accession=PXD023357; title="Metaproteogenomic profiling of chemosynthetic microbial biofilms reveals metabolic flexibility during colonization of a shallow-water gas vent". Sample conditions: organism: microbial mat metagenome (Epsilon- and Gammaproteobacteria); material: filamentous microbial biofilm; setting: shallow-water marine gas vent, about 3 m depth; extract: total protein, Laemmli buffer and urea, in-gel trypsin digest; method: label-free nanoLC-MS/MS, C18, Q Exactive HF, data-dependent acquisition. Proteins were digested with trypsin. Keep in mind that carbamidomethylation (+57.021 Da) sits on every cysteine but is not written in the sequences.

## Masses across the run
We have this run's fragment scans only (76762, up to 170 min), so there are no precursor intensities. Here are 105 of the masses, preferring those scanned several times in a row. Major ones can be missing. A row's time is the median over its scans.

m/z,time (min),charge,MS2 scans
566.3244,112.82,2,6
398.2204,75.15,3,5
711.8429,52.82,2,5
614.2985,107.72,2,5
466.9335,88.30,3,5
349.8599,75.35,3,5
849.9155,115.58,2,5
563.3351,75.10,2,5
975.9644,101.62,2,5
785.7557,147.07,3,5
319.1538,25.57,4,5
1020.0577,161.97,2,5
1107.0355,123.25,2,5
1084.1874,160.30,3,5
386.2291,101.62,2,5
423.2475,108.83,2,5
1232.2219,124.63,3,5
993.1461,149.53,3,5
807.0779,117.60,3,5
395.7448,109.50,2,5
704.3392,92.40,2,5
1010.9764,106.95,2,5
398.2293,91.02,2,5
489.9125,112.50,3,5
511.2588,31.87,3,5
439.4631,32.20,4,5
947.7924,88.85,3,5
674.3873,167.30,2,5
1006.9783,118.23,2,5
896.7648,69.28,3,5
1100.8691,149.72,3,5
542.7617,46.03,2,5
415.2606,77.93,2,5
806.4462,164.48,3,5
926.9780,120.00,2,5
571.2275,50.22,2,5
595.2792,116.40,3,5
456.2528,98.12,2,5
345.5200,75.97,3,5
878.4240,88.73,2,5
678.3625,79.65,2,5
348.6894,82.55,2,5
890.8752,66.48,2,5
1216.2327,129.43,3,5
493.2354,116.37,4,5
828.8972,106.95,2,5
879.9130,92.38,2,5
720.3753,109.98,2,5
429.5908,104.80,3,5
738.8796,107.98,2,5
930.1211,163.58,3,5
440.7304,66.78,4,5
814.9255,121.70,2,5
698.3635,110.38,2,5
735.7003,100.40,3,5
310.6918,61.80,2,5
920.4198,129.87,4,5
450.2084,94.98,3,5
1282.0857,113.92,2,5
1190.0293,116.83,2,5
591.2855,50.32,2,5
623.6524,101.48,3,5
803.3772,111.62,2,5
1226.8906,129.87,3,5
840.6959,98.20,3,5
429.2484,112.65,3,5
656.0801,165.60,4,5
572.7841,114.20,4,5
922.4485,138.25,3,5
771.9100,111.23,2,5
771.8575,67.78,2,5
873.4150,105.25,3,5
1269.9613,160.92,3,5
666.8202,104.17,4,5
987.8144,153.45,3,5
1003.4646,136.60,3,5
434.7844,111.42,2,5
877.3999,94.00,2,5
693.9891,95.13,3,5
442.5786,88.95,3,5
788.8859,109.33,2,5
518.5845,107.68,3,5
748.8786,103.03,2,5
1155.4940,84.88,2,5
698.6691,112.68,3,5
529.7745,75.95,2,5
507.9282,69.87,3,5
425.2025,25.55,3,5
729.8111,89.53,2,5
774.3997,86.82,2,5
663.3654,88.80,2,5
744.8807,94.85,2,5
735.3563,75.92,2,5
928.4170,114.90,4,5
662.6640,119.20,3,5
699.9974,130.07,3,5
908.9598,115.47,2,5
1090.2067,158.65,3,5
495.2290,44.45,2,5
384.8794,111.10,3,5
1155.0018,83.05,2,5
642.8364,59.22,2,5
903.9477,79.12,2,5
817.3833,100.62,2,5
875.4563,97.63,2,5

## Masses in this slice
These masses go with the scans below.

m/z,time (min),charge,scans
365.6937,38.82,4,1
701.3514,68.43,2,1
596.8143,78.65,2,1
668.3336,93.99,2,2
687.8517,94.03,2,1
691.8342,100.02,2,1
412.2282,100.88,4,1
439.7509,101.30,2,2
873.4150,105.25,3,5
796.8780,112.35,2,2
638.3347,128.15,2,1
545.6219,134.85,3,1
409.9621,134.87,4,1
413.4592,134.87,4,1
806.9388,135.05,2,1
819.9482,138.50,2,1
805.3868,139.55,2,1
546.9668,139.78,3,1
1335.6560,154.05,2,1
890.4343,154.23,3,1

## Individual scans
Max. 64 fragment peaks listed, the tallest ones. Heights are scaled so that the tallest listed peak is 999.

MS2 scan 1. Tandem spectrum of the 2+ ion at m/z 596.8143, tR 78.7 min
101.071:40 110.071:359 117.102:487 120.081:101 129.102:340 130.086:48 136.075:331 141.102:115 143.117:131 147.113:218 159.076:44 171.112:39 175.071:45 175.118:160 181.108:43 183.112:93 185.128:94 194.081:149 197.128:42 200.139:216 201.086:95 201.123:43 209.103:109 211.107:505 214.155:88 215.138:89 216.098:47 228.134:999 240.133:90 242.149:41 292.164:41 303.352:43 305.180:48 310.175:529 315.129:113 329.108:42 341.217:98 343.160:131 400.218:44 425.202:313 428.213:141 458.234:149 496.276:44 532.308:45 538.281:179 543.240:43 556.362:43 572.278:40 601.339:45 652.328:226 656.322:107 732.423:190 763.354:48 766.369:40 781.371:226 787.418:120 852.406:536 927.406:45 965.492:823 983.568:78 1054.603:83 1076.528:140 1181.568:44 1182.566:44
Annotation:
147.113,y1
310.175,y2
425.202,y3
538.281,y4
652.328,y5
781.371,y6
852.406,y7
965.492,y8
228.134,b2
341.217,b3
129.102,y1-H2O
130.086,y1-NH3
292.164,y2-H2O
763.354,y6-H2O
1076.528,y9-NH3
211.107,b2-NH3
200.139,a2
185.128,LA internal
201.086,AE internal
214.155,QL-CO internal
242.149,QL internal
315.129,AEN internal
343.160,NID internal
428.213,LAEN internal
101.071,Q immonium
136.075,Y immonium
Leading candidate: VQLAENIDYK
Posterior probability: 50%
Other candidates: VQLAENLDYK, probability 50%
The I/L forms fit the peaks equally well.

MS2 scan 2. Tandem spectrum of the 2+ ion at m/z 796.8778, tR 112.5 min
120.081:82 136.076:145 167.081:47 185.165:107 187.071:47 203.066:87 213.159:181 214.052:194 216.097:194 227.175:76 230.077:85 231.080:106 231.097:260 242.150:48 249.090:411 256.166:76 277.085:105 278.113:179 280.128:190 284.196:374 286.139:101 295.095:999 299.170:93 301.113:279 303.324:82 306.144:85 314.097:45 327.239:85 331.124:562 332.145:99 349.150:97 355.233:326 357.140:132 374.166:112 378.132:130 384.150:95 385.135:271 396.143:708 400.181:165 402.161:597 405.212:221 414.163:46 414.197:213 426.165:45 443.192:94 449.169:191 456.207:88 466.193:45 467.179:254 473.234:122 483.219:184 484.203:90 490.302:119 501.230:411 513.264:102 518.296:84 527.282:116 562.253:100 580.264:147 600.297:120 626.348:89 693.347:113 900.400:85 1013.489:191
Annotation:
295.095,y2
396.143,y3
467.179,y4
580.264,y5
693.347,y6
216.097,b2
331.124,b3
402.161,b4
501.230,b5
600.297,b6
900.400,b9
1013.489,b10
231.097,y2-CH4SO
277.085,y2-H2O
332.145,y3-CH4SO
378.132,y3-H2O
449.169,y4-H2O
562.253,y5-H2O
314.097,b3-NH3
384.150,b4-H2O
385.135,b4-NH3
483.219,b5-H2O
484.203,b5-NH3
374.166,a4
473.234,a5
187.071,DA internal
227.175,LL internal
230.077,ND internal
231.080,TM(+15.99)-H2O internal
242.150,QL internal
249.090,TM(+15.99) internal
286.139,DAV internal
299.170,GQL internal
301.113,NDA internal
355.233,QLL internal
400.181,NDAV internal
414.197,DGQL internal
Leading candidate: TNDAVVDGQLLATM(+15.99)E
Posterior probability: 99%
Other candidates: none found

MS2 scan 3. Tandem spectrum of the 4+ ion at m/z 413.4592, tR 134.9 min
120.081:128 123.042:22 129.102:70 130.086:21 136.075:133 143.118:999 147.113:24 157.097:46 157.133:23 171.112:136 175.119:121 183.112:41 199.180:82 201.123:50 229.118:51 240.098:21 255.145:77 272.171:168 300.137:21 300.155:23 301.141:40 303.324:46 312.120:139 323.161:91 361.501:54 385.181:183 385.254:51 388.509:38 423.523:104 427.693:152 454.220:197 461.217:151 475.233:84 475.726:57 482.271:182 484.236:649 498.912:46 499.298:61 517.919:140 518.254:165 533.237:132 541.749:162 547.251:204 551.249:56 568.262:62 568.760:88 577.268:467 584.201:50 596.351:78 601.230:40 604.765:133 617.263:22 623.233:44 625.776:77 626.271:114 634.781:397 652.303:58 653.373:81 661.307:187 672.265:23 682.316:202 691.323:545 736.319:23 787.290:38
Annotation: nothing assigned
Leading candidate: unassigned

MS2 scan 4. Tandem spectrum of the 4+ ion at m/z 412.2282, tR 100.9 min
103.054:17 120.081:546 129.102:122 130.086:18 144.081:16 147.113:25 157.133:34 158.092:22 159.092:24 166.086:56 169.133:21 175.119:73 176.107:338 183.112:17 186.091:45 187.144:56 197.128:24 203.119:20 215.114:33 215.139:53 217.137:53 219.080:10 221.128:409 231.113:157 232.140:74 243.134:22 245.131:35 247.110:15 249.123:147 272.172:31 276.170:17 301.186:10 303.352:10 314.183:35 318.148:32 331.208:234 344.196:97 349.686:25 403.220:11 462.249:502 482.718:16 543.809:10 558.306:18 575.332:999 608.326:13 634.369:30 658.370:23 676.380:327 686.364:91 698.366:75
Annotation:
147.113,y1
698.366,y6
349.686,y6++
543.809,y9++
608.326,y10++
245.131,b2
129.102,y1-H2O
130.086,y1-NH3
301.186,y3-CH4SO
634.369,y6-CH4SO
217.137,a2
120.081,F immonium
Leading candidate: IMALELFKPHVM(+15.99)AK selected as M+2
Posterior probability: 40%
Other candidates: another sequence or form, probability 60%

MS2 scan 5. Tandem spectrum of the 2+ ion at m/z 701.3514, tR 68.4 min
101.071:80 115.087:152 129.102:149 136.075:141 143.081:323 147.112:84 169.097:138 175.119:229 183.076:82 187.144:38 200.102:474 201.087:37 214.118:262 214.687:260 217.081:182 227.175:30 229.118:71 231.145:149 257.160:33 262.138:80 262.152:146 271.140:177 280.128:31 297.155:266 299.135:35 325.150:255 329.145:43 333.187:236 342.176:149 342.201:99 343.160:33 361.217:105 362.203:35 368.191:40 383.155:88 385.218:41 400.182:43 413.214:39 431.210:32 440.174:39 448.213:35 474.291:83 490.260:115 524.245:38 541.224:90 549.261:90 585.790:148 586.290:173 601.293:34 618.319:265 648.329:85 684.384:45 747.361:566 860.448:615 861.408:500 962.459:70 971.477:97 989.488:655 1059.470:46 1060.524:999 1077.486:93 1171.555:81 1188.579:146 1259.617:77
Annotation:
175.119,y1
262.152,y2
361.217,y3
490.260,y4
618.319,y5
747.361,y6
860.448,y7
989.488,y8
1060.524,y9
1188.579,y10
1259.617,y11
143.081,b2
214.118,b3
342.176,b4
413.214,b5
601.293,y5-NH3
971.477,y8-H2O
1171.555,y10-NH3
585.790,y10-H2O++
325.150,b4-NH3
524.245,b6-H2O
115.087,a2
385.218,a5
183.076,AE-H2O internal
200.102,AQ internal
201.087,AE internal
229.118,EV internal
271.140,AAQ internal
329.145,QAE internal
400.182,AQAE internal
101.071,Q immonium
586.290,y10-H2O++ isotope
Leading candidate: AAAQAELEQEVSR
Posterior probability: 99%
Other candidates: none found

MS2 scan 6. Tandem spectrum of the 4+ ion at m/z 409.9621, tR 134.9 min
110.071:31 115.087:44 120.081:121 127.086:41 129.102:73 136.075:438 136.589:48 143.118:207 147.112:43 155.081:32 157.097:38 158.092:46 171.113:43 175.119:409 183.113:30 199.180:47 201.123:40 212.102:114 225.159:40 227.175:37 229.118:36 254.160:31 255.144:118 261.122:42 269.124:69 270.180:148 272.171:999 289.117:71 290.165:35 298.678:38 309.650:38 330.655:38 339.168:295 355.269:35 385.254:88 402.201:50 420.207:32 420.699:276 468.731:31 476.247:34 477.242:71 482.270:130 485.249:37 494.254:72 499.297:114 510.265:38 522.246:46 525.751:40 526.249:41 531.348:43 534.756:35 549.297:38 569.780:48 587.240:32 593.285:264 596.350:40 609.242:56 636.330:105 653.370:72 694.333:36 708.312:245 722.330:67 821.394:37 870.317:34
Annotation:
175.119,y1
272.171,y2
136.589,y2++
385.254,y3
499.297,y4
596.350,y5
298.678,y5++
653.370,y6
157.097,b2
270.180,b3
522.246,b5
593.285,b6
708.312,b7
821.394,b8
158.092,y1-NH3
254.160,y2-H2O
255.144,y2-NH3
482.270,y4-NH3
290.165,y5-NH3++
129.102,a2
494.254,a5
127.086,GP-CO internal
143.118,GI-CO internal
155.081,GP internal
171.113,GI internal
199.180,IL-CO internal
201.123,DI-CO internal
212.102,PN internal
227.175,IL internal
229.118,DI internal
269.124,GPN internal
136.075,Y immonium
Leading candidate: VGILDADIYGPNIPR with an aluminium ion in place of three protons (+23.958 Da); the site is not settled
Posterior probability: 65%
Other candidates: VGLLDADIYGPNIPR plus an aluminium ion in place of three protons (+23.958 Da), site not determined, probability 20%
The I/L forms fit the peaks equally well.

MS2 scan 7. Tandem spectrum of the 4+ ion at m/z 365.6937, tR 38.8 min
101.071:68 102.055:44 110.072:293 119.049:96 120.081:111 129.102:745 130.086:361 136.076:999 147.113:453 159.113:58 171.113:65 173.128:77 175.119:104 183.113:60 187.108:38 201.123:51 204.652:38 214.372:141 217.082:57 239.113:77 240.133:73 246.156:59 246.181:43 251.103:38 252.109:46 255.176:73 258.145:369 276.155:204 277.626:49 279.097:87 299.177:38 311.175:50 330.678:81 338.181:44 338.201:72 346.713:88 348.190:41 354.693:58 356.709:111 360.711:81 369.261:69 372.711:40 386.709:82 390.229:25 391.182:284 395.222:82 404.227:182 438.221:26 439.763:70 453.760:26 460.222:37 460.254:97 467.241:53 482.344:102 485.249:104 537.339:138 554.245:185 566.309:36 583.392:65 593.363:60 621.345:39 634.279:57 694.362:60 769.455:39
Annotation:
147.113,y1
276.155,y2
391.182,y3
554.245,y4
277.626,y4++
621.345,b5
311.175,b5++
360.711,b6++
404.227,b7++
453.760,b8++
129.102,y1-H2O
130.086,y1-NH3
258.145,y2-H2O
395.222,b7-H2O++
159.113,VS-CO internal
187.108,VS internal
251.103,YD-CO internal
252.109,NH internal
279.097,YD internal
101.071,Q immonium
102.055,E immonium
110.072,H immonium
136.076,Y immonium
Leading candidate: IKNHQVSVYDEK
Posterior probability: 99%
Other candidates: none found

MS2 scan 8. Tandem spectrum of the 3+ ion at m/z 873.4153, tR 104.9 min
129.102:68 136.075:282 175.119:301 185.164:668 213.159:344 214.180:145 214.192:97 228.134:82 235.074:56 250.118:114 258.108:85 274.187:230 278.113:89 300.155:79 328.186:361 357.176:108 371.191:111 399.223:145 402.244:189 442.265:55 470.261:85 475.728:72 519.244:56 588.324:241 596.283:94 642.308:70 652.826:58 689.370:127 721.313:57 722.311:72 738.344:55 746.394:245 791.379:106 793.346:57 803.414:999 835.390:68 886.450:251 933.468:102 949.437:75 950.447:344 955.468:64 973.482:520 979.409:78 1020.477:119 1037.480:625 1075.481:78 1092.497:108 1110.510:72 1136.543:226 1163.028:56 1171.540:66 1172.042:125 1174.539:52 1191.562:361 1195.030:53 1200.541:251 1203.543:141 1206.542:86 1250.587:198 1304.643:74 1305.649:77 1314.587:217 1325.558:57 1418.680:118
Annotation:
689.370,y5
746.394,y6
803.414,y7
950.447,y8
475.728,y8++
1037.480,y9
519.244,y9++
1200.541,y10
1314.587,y11
1110.510,y20++
1203.543,y22++
213.159,b2
328.186,b3
399.223,b4
470.261,b5
642.308,b7
933.468,b9
1191.562,b12
596.283,b12++
1304.643,b13
652.826,b13++
1418.680,b14
791.379,b15++
129.102,y1-H2O
1136.543,y10-CH4SO
1250.587,y11-CH4SO
1171.540,y22-CH4SO++
1195.030,y22-NH3++
1174.539,b12-NH3
185.164,a2
442.265,a5
228.134,NI internal
235.074,SM(+15.99) internal
250.118,NY-CO internal
258.108,DAA internal
278.113,NY internal
300.155,LDA internal
371.191,LDAA internal
136.075,Y immonium
1172.042,y22-CH4SO++ isotope
1305.649,b13 isotope
Leading candidate: VLDAAGDKYSGNINYSM(+15.99)GGT(+27.99)WQVK
Posterior probability: 55%
Other candidates: another sequence or form, probability 45%

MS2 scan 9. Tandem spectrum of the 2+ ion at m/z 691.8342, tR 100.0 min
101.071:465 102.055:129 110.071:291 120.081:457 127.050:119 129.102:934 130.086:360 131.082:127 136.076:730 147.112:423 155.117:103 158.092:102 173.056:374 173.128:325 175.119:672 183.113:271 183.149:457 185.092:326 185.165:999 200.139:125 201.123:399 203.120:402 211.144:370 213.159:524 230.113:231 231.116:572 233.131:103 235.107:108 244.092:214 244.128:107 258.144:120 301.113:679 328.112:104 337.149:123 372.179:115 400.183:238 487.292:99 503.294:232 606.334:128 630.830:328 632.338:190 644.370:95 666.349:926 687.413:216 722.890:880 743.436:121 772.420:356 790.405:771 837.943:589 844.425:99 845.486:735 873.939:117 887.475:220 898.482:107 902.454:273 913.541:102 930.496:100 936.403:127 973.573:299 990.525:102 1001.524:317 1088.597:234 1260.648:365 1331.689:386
Annotation: nothing assigned
Leading candidate: not identified

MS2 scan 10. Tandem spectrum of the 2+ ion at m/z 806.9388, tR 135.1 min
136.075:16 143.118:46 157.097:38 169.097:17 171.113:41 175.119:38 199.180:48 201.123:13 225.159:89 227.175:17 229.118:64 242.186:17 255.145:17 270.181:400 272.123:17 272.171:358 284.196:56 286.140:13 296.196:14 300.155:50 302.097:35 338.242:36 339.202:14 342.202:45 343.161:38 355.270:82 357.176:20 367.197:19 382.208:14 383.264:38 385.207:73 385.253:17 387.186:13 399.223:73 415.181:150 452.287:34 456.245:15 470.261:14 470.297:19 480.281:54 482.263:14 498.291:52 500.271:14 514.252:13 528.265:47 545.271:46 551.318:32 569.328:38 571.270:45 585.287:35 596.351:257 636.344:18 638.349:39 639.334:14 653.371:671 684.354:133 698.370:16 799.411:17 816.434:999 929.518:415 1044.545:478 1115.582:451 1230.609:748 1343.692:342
Annotation:
175.119,y1
272.171,y2
385.253,y3
596.351,y5
653.371,y6
816.434,y7
929.518,y8
1044.545,y9
1115.582,y10
1230.609,y11
1343.692,y12
157.097,b2
270.181,b3
383.264,b4
498.291,b5
569.328,b6
684.354,b7
255.145,y2-NH3
636.344,y6-NH3
799.411,y7-NH3
480.281,b5-H2O
551.318,b6-H2O
242.186,a3
355.270,a4
470.297,a5
143.118,GI-CO internal
171.113,GI internal
199.180,IL-CO internal
201.123,LD-CO internal
227.175,IL internal
229.118,LD internal
284.196,GIL internal
300.155,LDA internal
302.097,DAD internal
342.202,ILD internal
382.208,GPNI internal
399.223,GILD internal
415.181,LDAD internal
136.075,Y immonium
Leading candidate: VGILDADIYGPNIPR
Posterior probability: 55%
Other candidates: VGLLDADIYGPNIPR, probability 45%
The I/L forms fit the peaks equally well.

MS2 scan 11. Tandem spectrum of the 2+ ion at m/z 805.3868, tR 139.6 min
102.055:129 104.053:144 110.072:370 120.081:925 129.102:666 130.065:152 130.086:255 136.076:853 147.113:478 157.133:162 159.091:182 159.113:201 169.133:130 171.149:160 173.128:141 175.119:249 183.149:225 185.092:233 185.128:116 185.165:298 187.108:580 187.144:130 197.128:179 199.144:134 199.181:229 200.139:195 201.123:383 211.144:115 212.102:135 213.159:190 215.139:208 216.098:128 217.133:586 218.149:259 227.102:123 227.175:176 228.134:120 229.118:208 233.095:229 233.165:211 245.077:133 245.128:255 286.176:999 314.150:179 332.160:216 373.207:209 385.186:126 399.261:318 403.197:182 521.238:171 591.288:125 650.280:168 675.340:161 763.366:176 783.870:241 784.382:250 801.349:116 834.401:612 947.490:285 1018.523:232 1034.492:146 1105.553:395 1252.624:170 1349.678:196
Annotation:
147.113,y1
521.238,y4
650.280,y5
763.366,y6
834.401,y7
947.490,y8
1018.523,y9
1105.553,y10
1252.624,y11
1349.678,y12
675.340,y12++
129.102,y1-H2O
130.086,y1-NH3
102.055,a1
233.095,a2
314.150,PFS-H2O internal
332.160,PFS internal
403.197,PFSA internal
104.053,M immonium
120.081,F immonium
Leading candidate: EMPFSAIALENMEK
Posterior probability: 99%
Other candidates: none found

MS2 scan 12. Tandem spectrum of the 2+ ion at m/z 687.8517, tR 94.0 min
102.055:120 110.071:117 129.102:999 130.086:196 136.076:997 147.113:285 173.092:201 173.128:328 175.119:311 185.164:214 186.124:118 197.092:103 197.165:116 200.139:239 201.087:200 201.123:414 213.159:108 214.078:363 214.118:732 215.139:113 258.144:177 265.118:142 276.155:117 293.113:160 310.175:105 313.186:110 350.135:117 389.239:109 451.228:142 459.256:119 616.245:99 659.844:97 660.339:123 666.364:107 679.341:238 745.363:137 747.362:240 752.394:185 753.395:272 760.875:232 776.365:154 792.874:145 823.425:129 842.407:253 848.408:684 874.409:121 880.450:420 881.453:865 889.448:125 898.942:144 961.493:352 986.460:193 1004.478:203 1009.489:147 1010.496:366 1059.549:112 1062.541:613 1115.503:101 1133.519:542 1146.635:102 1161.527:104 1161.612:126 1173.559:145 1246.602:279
Annotation:
147.113,y1
276.155,y2
389.239,y3
776.365,y6
889.448,y7
1004.478,y8
1133.519,y9
1246.602,y10
986.460,b8
129.102,y1-H2O
130.086,y1-NH3
258.144,y2-H2O
1115.503,y9-H2O
679.341,parent-NH3++
102.055,E immonium
Leading candidate: KLEDIEEELEK
Posterior probability: 99%
Other candidates: none found

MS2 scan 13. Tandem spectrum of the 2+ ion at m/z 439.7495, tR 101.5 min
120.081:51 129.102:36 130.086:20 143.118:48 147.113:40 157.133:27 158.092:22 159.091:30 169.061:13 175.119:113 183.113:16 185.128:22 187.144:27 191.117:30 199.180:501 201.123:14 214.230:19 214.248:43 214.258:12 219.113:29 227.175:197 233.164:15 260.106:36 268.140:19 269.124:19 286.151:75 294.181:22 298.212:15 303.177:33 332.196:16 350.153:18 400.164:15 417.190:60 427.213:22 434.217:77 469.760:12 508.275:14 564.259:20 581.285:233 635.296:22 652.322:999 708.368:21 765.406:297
Annotation:
175.119,y1
303.177,y2
434.217,y3
581.285,y4
652.322,y5
765.406,y6
227.175,b2
298.212,b3
158.092,y1-NH3
286.151,y2-NH3
417.190,y3-NH3
564.259,y4-NH3
635.296,y5-NH3
199.180,a2
157.133,LA-CO internal
185.128,LA internal
191.117,AF-CO internal
219.113,AF internal
260.106,MQ internal
332.196,LAF internal
350.153,AFM internal
120.081,F immonium
Leading candidate: ILAFMQR
Posterior probability: 99%
Other candidates: none found

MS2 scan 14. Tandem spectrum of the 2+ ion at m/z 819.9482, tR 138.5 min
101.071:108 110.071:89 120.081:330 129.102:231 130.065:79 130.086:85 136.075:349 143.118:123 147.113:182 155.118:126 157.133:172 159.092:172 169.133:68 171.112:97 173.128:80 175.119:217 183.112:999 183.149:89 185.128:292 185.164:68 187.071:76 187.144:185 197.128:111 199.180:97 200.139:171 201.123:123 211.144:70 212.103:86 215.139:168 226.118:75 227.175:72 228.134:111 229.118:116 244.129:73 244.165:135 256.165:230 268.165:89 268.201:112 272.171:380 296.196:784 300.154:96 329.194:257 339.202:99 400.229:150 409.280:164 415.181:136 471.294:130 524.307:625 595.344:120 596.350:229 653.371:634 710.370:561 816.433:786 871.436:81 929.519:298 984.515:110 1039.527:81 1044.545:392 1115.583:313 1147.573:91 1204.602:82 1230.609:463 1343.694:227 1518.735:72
Annotation:
175.119,y1
272.171,y2
596.350,y5
653.371,y6
816.433,y7
929.519,y8
1044.545,y9
1115.583,y10
1230.609,y11
1343.694,y12
183.112,b2
296.196,b3
409.280,b4
524.307,b5
595.344,b6
710.370,b7
155.118,a2
268.201,a3
143.118,GI-CO internal
171.112,GI internal
183.149,IP-CO internal
187.071,DA internal
199.180,IL-CO internal
200.139,NI-CO internal
201.123,LD-CO internal
211.144,IP internal
212.103,PN internal
227.175,IL internal
228.134,NI internal
229.118,LD internal
300.154,LDA internal
415.181,LDAD internal
136.075,Y immonium
Leading candidate: (+26.02)-VGILDADIYGPNIPR
Posterior probability: 65%
Other candidates: (+26.02)-VGLLDADIYGPNIPR, probability 20%
The I/L forms fit the peaks equally well.

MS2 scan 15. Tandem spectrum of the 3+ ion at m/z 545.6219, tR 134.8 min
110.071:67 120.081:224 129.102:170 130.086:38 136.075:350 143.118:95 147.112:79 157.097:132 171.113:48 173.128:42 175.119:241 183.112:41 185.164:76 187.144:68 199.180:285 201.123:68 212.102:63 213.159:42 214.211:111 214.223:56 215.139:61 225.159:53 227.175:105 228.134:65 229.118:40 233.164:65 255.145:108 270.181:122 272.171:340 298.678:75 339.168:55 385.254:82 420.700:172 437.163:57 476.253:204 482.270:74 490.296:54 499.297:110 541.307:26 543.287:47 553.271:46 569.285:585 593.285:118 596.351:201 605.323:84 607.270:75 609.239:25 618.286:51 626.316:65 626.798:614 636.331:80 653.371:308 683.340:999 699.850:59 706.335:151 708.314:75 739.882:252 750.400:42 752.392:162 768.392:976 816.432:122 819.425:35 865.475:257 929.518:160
Annotation:
175.119,y1
272.171,y2
385.254,y3
499.297,y4
596.351,y5
298.678,y5++
653.371,y6
816.432,y7
929.518,y8
569.285,y10++
626.798,y11++
683.340,y12++
739.882,y13++
768.392,y14++
157.097,b2
270.181,b3
706.335,b7
819.425,b8
255.145,y2-NH3
482.270,y4-NH3
618.286,y11-NH3++
129.102,a2
143.118,GI-CO internal
171.113,GI internal
199.180,IL-CO internal
201.123,LD-CO internal
212.102,PN internal
227.175,IL internal
228.134,NI internal
229.118,LD internal
437.163,LDAD(+21.98) internal
136.075,Y immonium
Leading candidate: VGILDADIYGPNIPR with a sodium ion in place of a proton (+21.982 Da) (unlocalised)
Posterior probability: 65%
Other candidates: VGLLDADIYGPNIPR and a sodium ion in place of a proton (+21.982 Da), position not fixed by the fragments, probability 20%
The I/L forms fit the peaks equally well.

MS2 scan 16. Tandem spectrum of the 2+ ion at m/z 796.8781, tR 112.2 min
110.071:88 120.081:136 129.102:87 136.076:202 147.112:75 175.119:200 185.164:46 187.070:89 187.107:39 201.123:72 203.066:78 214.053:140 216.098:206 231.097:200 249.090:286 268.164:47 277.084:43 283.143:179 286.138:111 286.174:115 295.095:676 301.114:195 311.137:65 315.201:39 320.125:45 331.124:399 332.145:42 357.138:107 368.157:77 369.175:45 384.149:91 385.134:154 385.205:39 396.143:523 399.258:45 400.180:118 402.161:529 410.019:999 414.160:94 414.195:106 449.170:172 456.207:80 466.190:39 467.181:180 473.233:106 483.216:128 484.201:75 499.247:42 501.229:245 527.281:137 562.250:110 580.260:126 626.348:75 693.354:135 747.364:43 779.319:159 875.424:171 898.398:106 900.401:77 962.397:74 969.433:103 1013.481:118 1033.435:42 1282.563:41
Same precursor as scan 2 and at about the same time. Shared peaks include that scan's b5, b9, b10, y2, y3, y4, y5 and y6.
Annotation:
295.095,y2
396.143,y3
467.181,y4
580.260,y5
693.354,y6
216.098,b2
331.124,b3
402.161,b4
501.229,b5
900.401,b9
1013.481,b10
231.097,y2-CH4SO
277.084,y2-H2O
332.145,y3-CH4SO
449.170,y4-H2O
562.250,y5-H2O
384.149,b4-H2O
385.134,b4-NH3
483.216,b5-H2O
484.201,b5-NH3
473.233,a5
187.070,DA internal
249.090,TM(+15.99) internal
268.164,LAT-H2O internal
286.138,DAV internal
286.174,LAT internal
301.114,NDA internal
320.125,ATM(+15.99) internal
385.205,DAVV internal
399.258,LLAT internal
400.180,NDAV internal
414.195,DGQL internal
Leading candidate: TNDAVVDGQLLATM(+15.99)E
Posterior probability: 99%
Other candidates: none found

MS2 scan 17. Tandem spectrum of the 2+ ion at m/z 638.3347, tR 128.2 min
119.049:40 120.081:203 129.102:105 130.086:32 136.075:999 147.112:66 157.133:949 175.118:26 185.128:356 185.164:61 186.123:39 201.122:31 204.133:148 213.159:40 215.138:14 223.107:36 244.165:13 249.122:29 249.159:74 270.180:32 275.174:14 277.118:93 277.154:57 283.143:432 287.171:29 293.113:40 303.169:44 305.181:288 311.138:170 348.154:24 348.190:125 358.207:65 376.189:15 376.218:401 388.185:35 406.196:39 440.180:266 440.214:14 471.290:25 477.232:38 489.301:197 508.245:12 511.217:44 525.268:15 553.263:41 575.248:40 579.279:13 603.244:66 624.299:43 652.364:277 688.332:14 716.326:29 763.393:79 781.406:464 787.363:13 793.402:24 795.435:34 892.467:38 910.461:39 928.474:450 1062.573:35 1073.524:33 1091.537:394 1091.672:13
Annotation:
147.112,y1
204.133,y2
305.181,y3
376.218,y4
489.301,y5
652.364,y6
781.406,y7
928.474,y8
1091.537,y9
185.128,b2
348.190,b3
624.299,b5
787.363,b6
129.102,y1-H2O
130.086,y1-NH3
186.123,y2-H2O
287.171,y3-H2O
358.207,y4-H2O
471.290,y5-H2O
763.393,y7-H2O
910.461,y8-H2O
1073.524,y9-H2O
157.133,a2
249.122,FE-CO internal
249.159,IY-CO internal
277.118,FE internal
277.154,IY internal
283.143,YF-CO internal
293.113,EY internal
311.138,YF internal
388.185,EYI-H2O internal
406.196,EYI internal
440.180,YFE internal
477.232,EYIA internal
553.263,IYFE internal
603.244,YFEY internal
120.081,F immonium
136.075,Y immonium
Leading candidate: AIYFEYIATGK
Posterior probability: 99%
Other candidates: none found

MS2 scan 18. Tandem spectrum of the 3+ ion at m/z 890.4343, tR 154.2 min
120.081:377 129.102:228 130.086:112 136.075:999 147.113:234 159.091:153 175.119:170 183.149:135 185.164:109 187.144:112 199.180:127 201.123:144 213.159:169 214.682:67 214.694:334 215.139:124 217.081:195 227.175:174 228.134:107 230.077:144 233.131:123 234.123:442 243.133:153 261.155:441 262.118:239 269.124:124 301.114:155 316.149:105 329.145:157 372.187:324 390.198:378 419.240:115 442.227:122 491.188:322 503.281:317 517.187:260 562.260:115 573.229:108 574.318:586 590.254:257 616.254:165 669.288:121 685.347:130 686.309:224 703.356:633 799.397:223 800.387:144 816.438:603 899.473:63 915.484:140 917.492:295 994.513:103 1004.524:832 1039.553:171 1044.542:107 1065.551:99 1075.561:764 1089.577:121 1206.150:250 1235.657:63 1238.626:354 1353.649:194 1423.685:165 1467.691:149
Annotation:
147.113,y1
261.155,y2
390.198,y3
503.281,y4
574.318,y5
703.356,y6
1075.561,y10
1238.626,y11
1353.649,y12
1467.691,y13
262.118,b2
491.188,b4
590.254,b5
915.484,b8
129.102,y1-H2O
130.086,y1-NH3
372.187,y3-H2O
685.347,y6-H2O
573.229,b5-NH3
686.309,b6-NH3
799.397,b7-NH3
234.123,a2
562.260,a5
185.164,VL-CO internal
199.180,LI-CO internal
201.123,VT internal
213.159,VL internal
215.139,LE-CO internal
217.081,TD internal
227.175,LI internal
230.077,ND internal
243.133,LE internal
301.114,DAN internal
316.149,VTD internal
329.145,NDV internal
442.227,NDVL internal
120.081,F immonium
136.075,Y immonium
Leading candidate: NFNDVLIVTDANDYSSVVEALENK
Posterior probability: 99%
Other candidates: none found

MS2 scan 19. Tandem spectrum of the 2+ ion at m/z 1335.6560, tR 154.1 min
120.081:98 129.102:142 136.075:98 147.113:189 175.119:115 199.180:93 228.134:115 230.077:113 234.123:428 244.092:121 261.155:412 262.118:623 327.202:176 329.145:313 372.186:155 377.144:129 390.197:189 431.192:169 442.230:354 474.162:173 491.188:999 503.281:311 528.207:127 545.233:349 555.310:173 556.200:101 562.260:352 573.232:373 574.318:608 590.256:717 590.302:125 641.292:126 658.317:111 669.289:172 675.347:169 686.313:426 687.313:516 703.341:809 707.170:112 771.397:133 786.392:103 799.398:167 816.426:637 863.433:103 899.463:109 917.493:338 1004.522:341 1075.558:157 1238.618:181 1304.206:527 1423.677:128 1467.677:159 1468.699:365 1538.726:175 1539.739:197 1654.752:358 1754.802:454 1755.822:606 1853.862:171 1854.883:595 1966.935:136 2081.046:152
Annotation:
147.113,y1
261.155,y2
390.197,y3
503.281,y4
574.318,y5
1075.558,y10
1238.618,y11
1538.726,y14
1754.802,y16
1853.862,y17
262.118,b2
491.188,b4
590.256,b5
703.341,b6
816.426,b7
1966.935,b18
129.102,y1-H2O
372.186,y3-H2O
474.162,b4-NH3
573.232,b5-NH3
686.313,b6-NH3
799.398,b7-NH3
234.123,a2
562.260,a5
675.347,a6
230.077,ND internal
244.092,EN internal
329.145,NDV internal
377.144,FND internal
442.230,NDVL internal
120.081,F immonium
136.075,Y immonium
687.313,b6-NH3 isotope
1539.739,y14 isotope
Leading candidate: NFNDVLIVTDANDYSSVVEALENK selected as M+1
Posterior probability: 99%
Other candidates: none found

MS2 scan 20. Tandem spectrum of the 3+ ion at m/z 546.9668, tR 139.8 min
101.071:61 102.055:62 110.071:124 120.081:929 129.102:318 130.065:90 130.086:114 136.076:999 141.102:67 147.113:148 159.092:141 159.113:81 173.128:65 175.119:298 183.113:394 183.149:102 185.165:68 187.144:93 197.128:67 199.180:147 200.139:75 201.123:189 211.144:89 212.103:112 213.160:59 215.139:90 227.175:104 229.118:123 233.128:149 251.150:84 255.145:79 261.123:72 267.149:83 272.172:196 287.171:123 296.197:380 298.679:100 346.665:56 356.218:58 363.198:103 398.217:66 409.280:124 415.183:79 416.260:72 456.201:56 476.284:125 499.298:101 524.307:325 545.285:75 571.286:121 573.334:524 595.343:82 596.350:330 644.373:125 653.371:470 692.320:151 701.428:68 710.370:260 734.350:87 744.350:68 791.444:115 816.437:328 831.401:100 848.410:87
Annotation:
175.119,y1
272.172,y2
499.298,y4
596.350,y5
298.679,y5++
653.371,y6
816.437,y7
183.113,b2
296.197,b3
409.280,b4
524.307,b5
595.343,b6
710.370,b7
255.145,y2-NH3
183.149,IP-CO internal
199.180,IL-CO internal
201.123,LD-CO internal
211.144,IP internal
212.103,PN internal
227.175,IL internal
229.118,LD internal
415.183,LDAD internal
136.076,Y immonium
Leading candidate: (+26.02)-VGILDADIYGPNIPR
Posterior probability: 65%
Other candidates: (+26.02)-VGLLDADIYGPNIPR, probability 20%
The I/L forms fit the peaks equally well.

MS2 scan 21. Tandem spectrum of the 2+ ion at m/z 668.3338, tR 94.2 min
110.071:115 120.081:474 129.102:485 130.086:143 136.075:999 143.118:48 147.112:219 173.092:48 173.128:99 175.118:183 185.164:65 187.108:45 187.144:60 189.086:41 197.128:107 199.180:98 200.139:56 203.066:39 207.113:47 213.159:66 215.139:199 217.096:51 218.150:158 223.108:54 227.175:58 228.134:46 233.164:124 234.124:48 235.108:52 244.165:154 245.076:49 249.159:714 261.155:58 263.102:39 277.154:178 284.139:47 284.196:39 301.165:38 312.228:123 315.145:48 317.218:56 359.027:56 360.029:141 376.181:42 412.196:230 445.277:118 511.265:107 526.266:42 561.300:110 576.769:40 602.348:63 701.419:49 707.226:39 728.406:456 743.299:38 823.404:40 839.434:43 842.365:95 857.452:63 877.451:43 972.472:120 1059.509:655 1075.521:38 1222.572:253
Annotation:
147.112,y1
218.150,y2
317.218,y3
445.277,y4
728.406,y6
857.452,y7
972.472,y8
1059.509,y9
1222.572,y10
277.154,b2
129.102,y1-H2O
130.086,y1-NH3
200.139,y2-H2O
839.434,y7-H2O
249.159,a2
203.066,SD internal
228.134,QV internal
245.076,DE internal
284.139,PW internal
315.145,WQ internal
412.196,PWQ internal
511.265,PWQV internal
136.075,Y immonium
Leading candidate: IYSDEPWQVAK
Posterior probability: 99%
Other candidates: none found

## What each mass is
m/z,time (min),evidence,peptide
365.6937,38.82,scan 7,IKNHQVSVYDEK
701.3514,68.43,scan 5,AAAQAELEQEVSR
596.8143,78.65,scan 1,VQLAENIDYK (I or L uncertain)
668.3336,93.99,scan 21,IYSDEPWQVAK
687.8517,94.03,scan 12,KLEDIEEELEK
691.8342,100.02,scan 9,unlabelled
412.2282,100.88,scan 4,IMALELFKPHVM(+15.99)AK selected as M+2 (only a guess)
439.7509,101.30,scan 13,ILAFMQR
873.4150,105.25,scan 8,VLDAAGDKYSGNINYSM(+15.99)GGT(+27.99)WQVK (uncertain)
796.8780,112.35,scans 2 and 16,TNDAVVDGQLLATM(+15.99)E
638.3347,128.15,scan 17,AIYFEYIATGK
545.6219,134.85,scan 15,VGILDADIYGPNIPR with a sodium ion in place of a proton (+21.982 Da); the site is not settled (I or L uncertain)
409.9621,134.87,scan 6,VGILDADIYGPNIPR + an aluminium ion in place of three protons (+23.958 Da) (site open) (I or L uncertain)
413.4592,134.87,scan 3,unlabelled
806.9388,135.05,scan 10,VGILDADIYGPNIPR (I or L uncertain)
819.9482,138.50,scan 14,(+26.02)-VGILDADIYGPNIPR (I or L uncertain)
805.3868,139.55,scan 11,EMPFSAIALENMEK
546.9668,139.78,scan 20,(+26.02)-VGILDADIYGPNIPR (I or L uncertain)
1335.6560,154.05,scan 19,NFNDVLIVTDANDYSSVVEALENK selected as M+1
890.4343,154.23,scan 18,NFNDVLIVTDANDYSSVVEALENK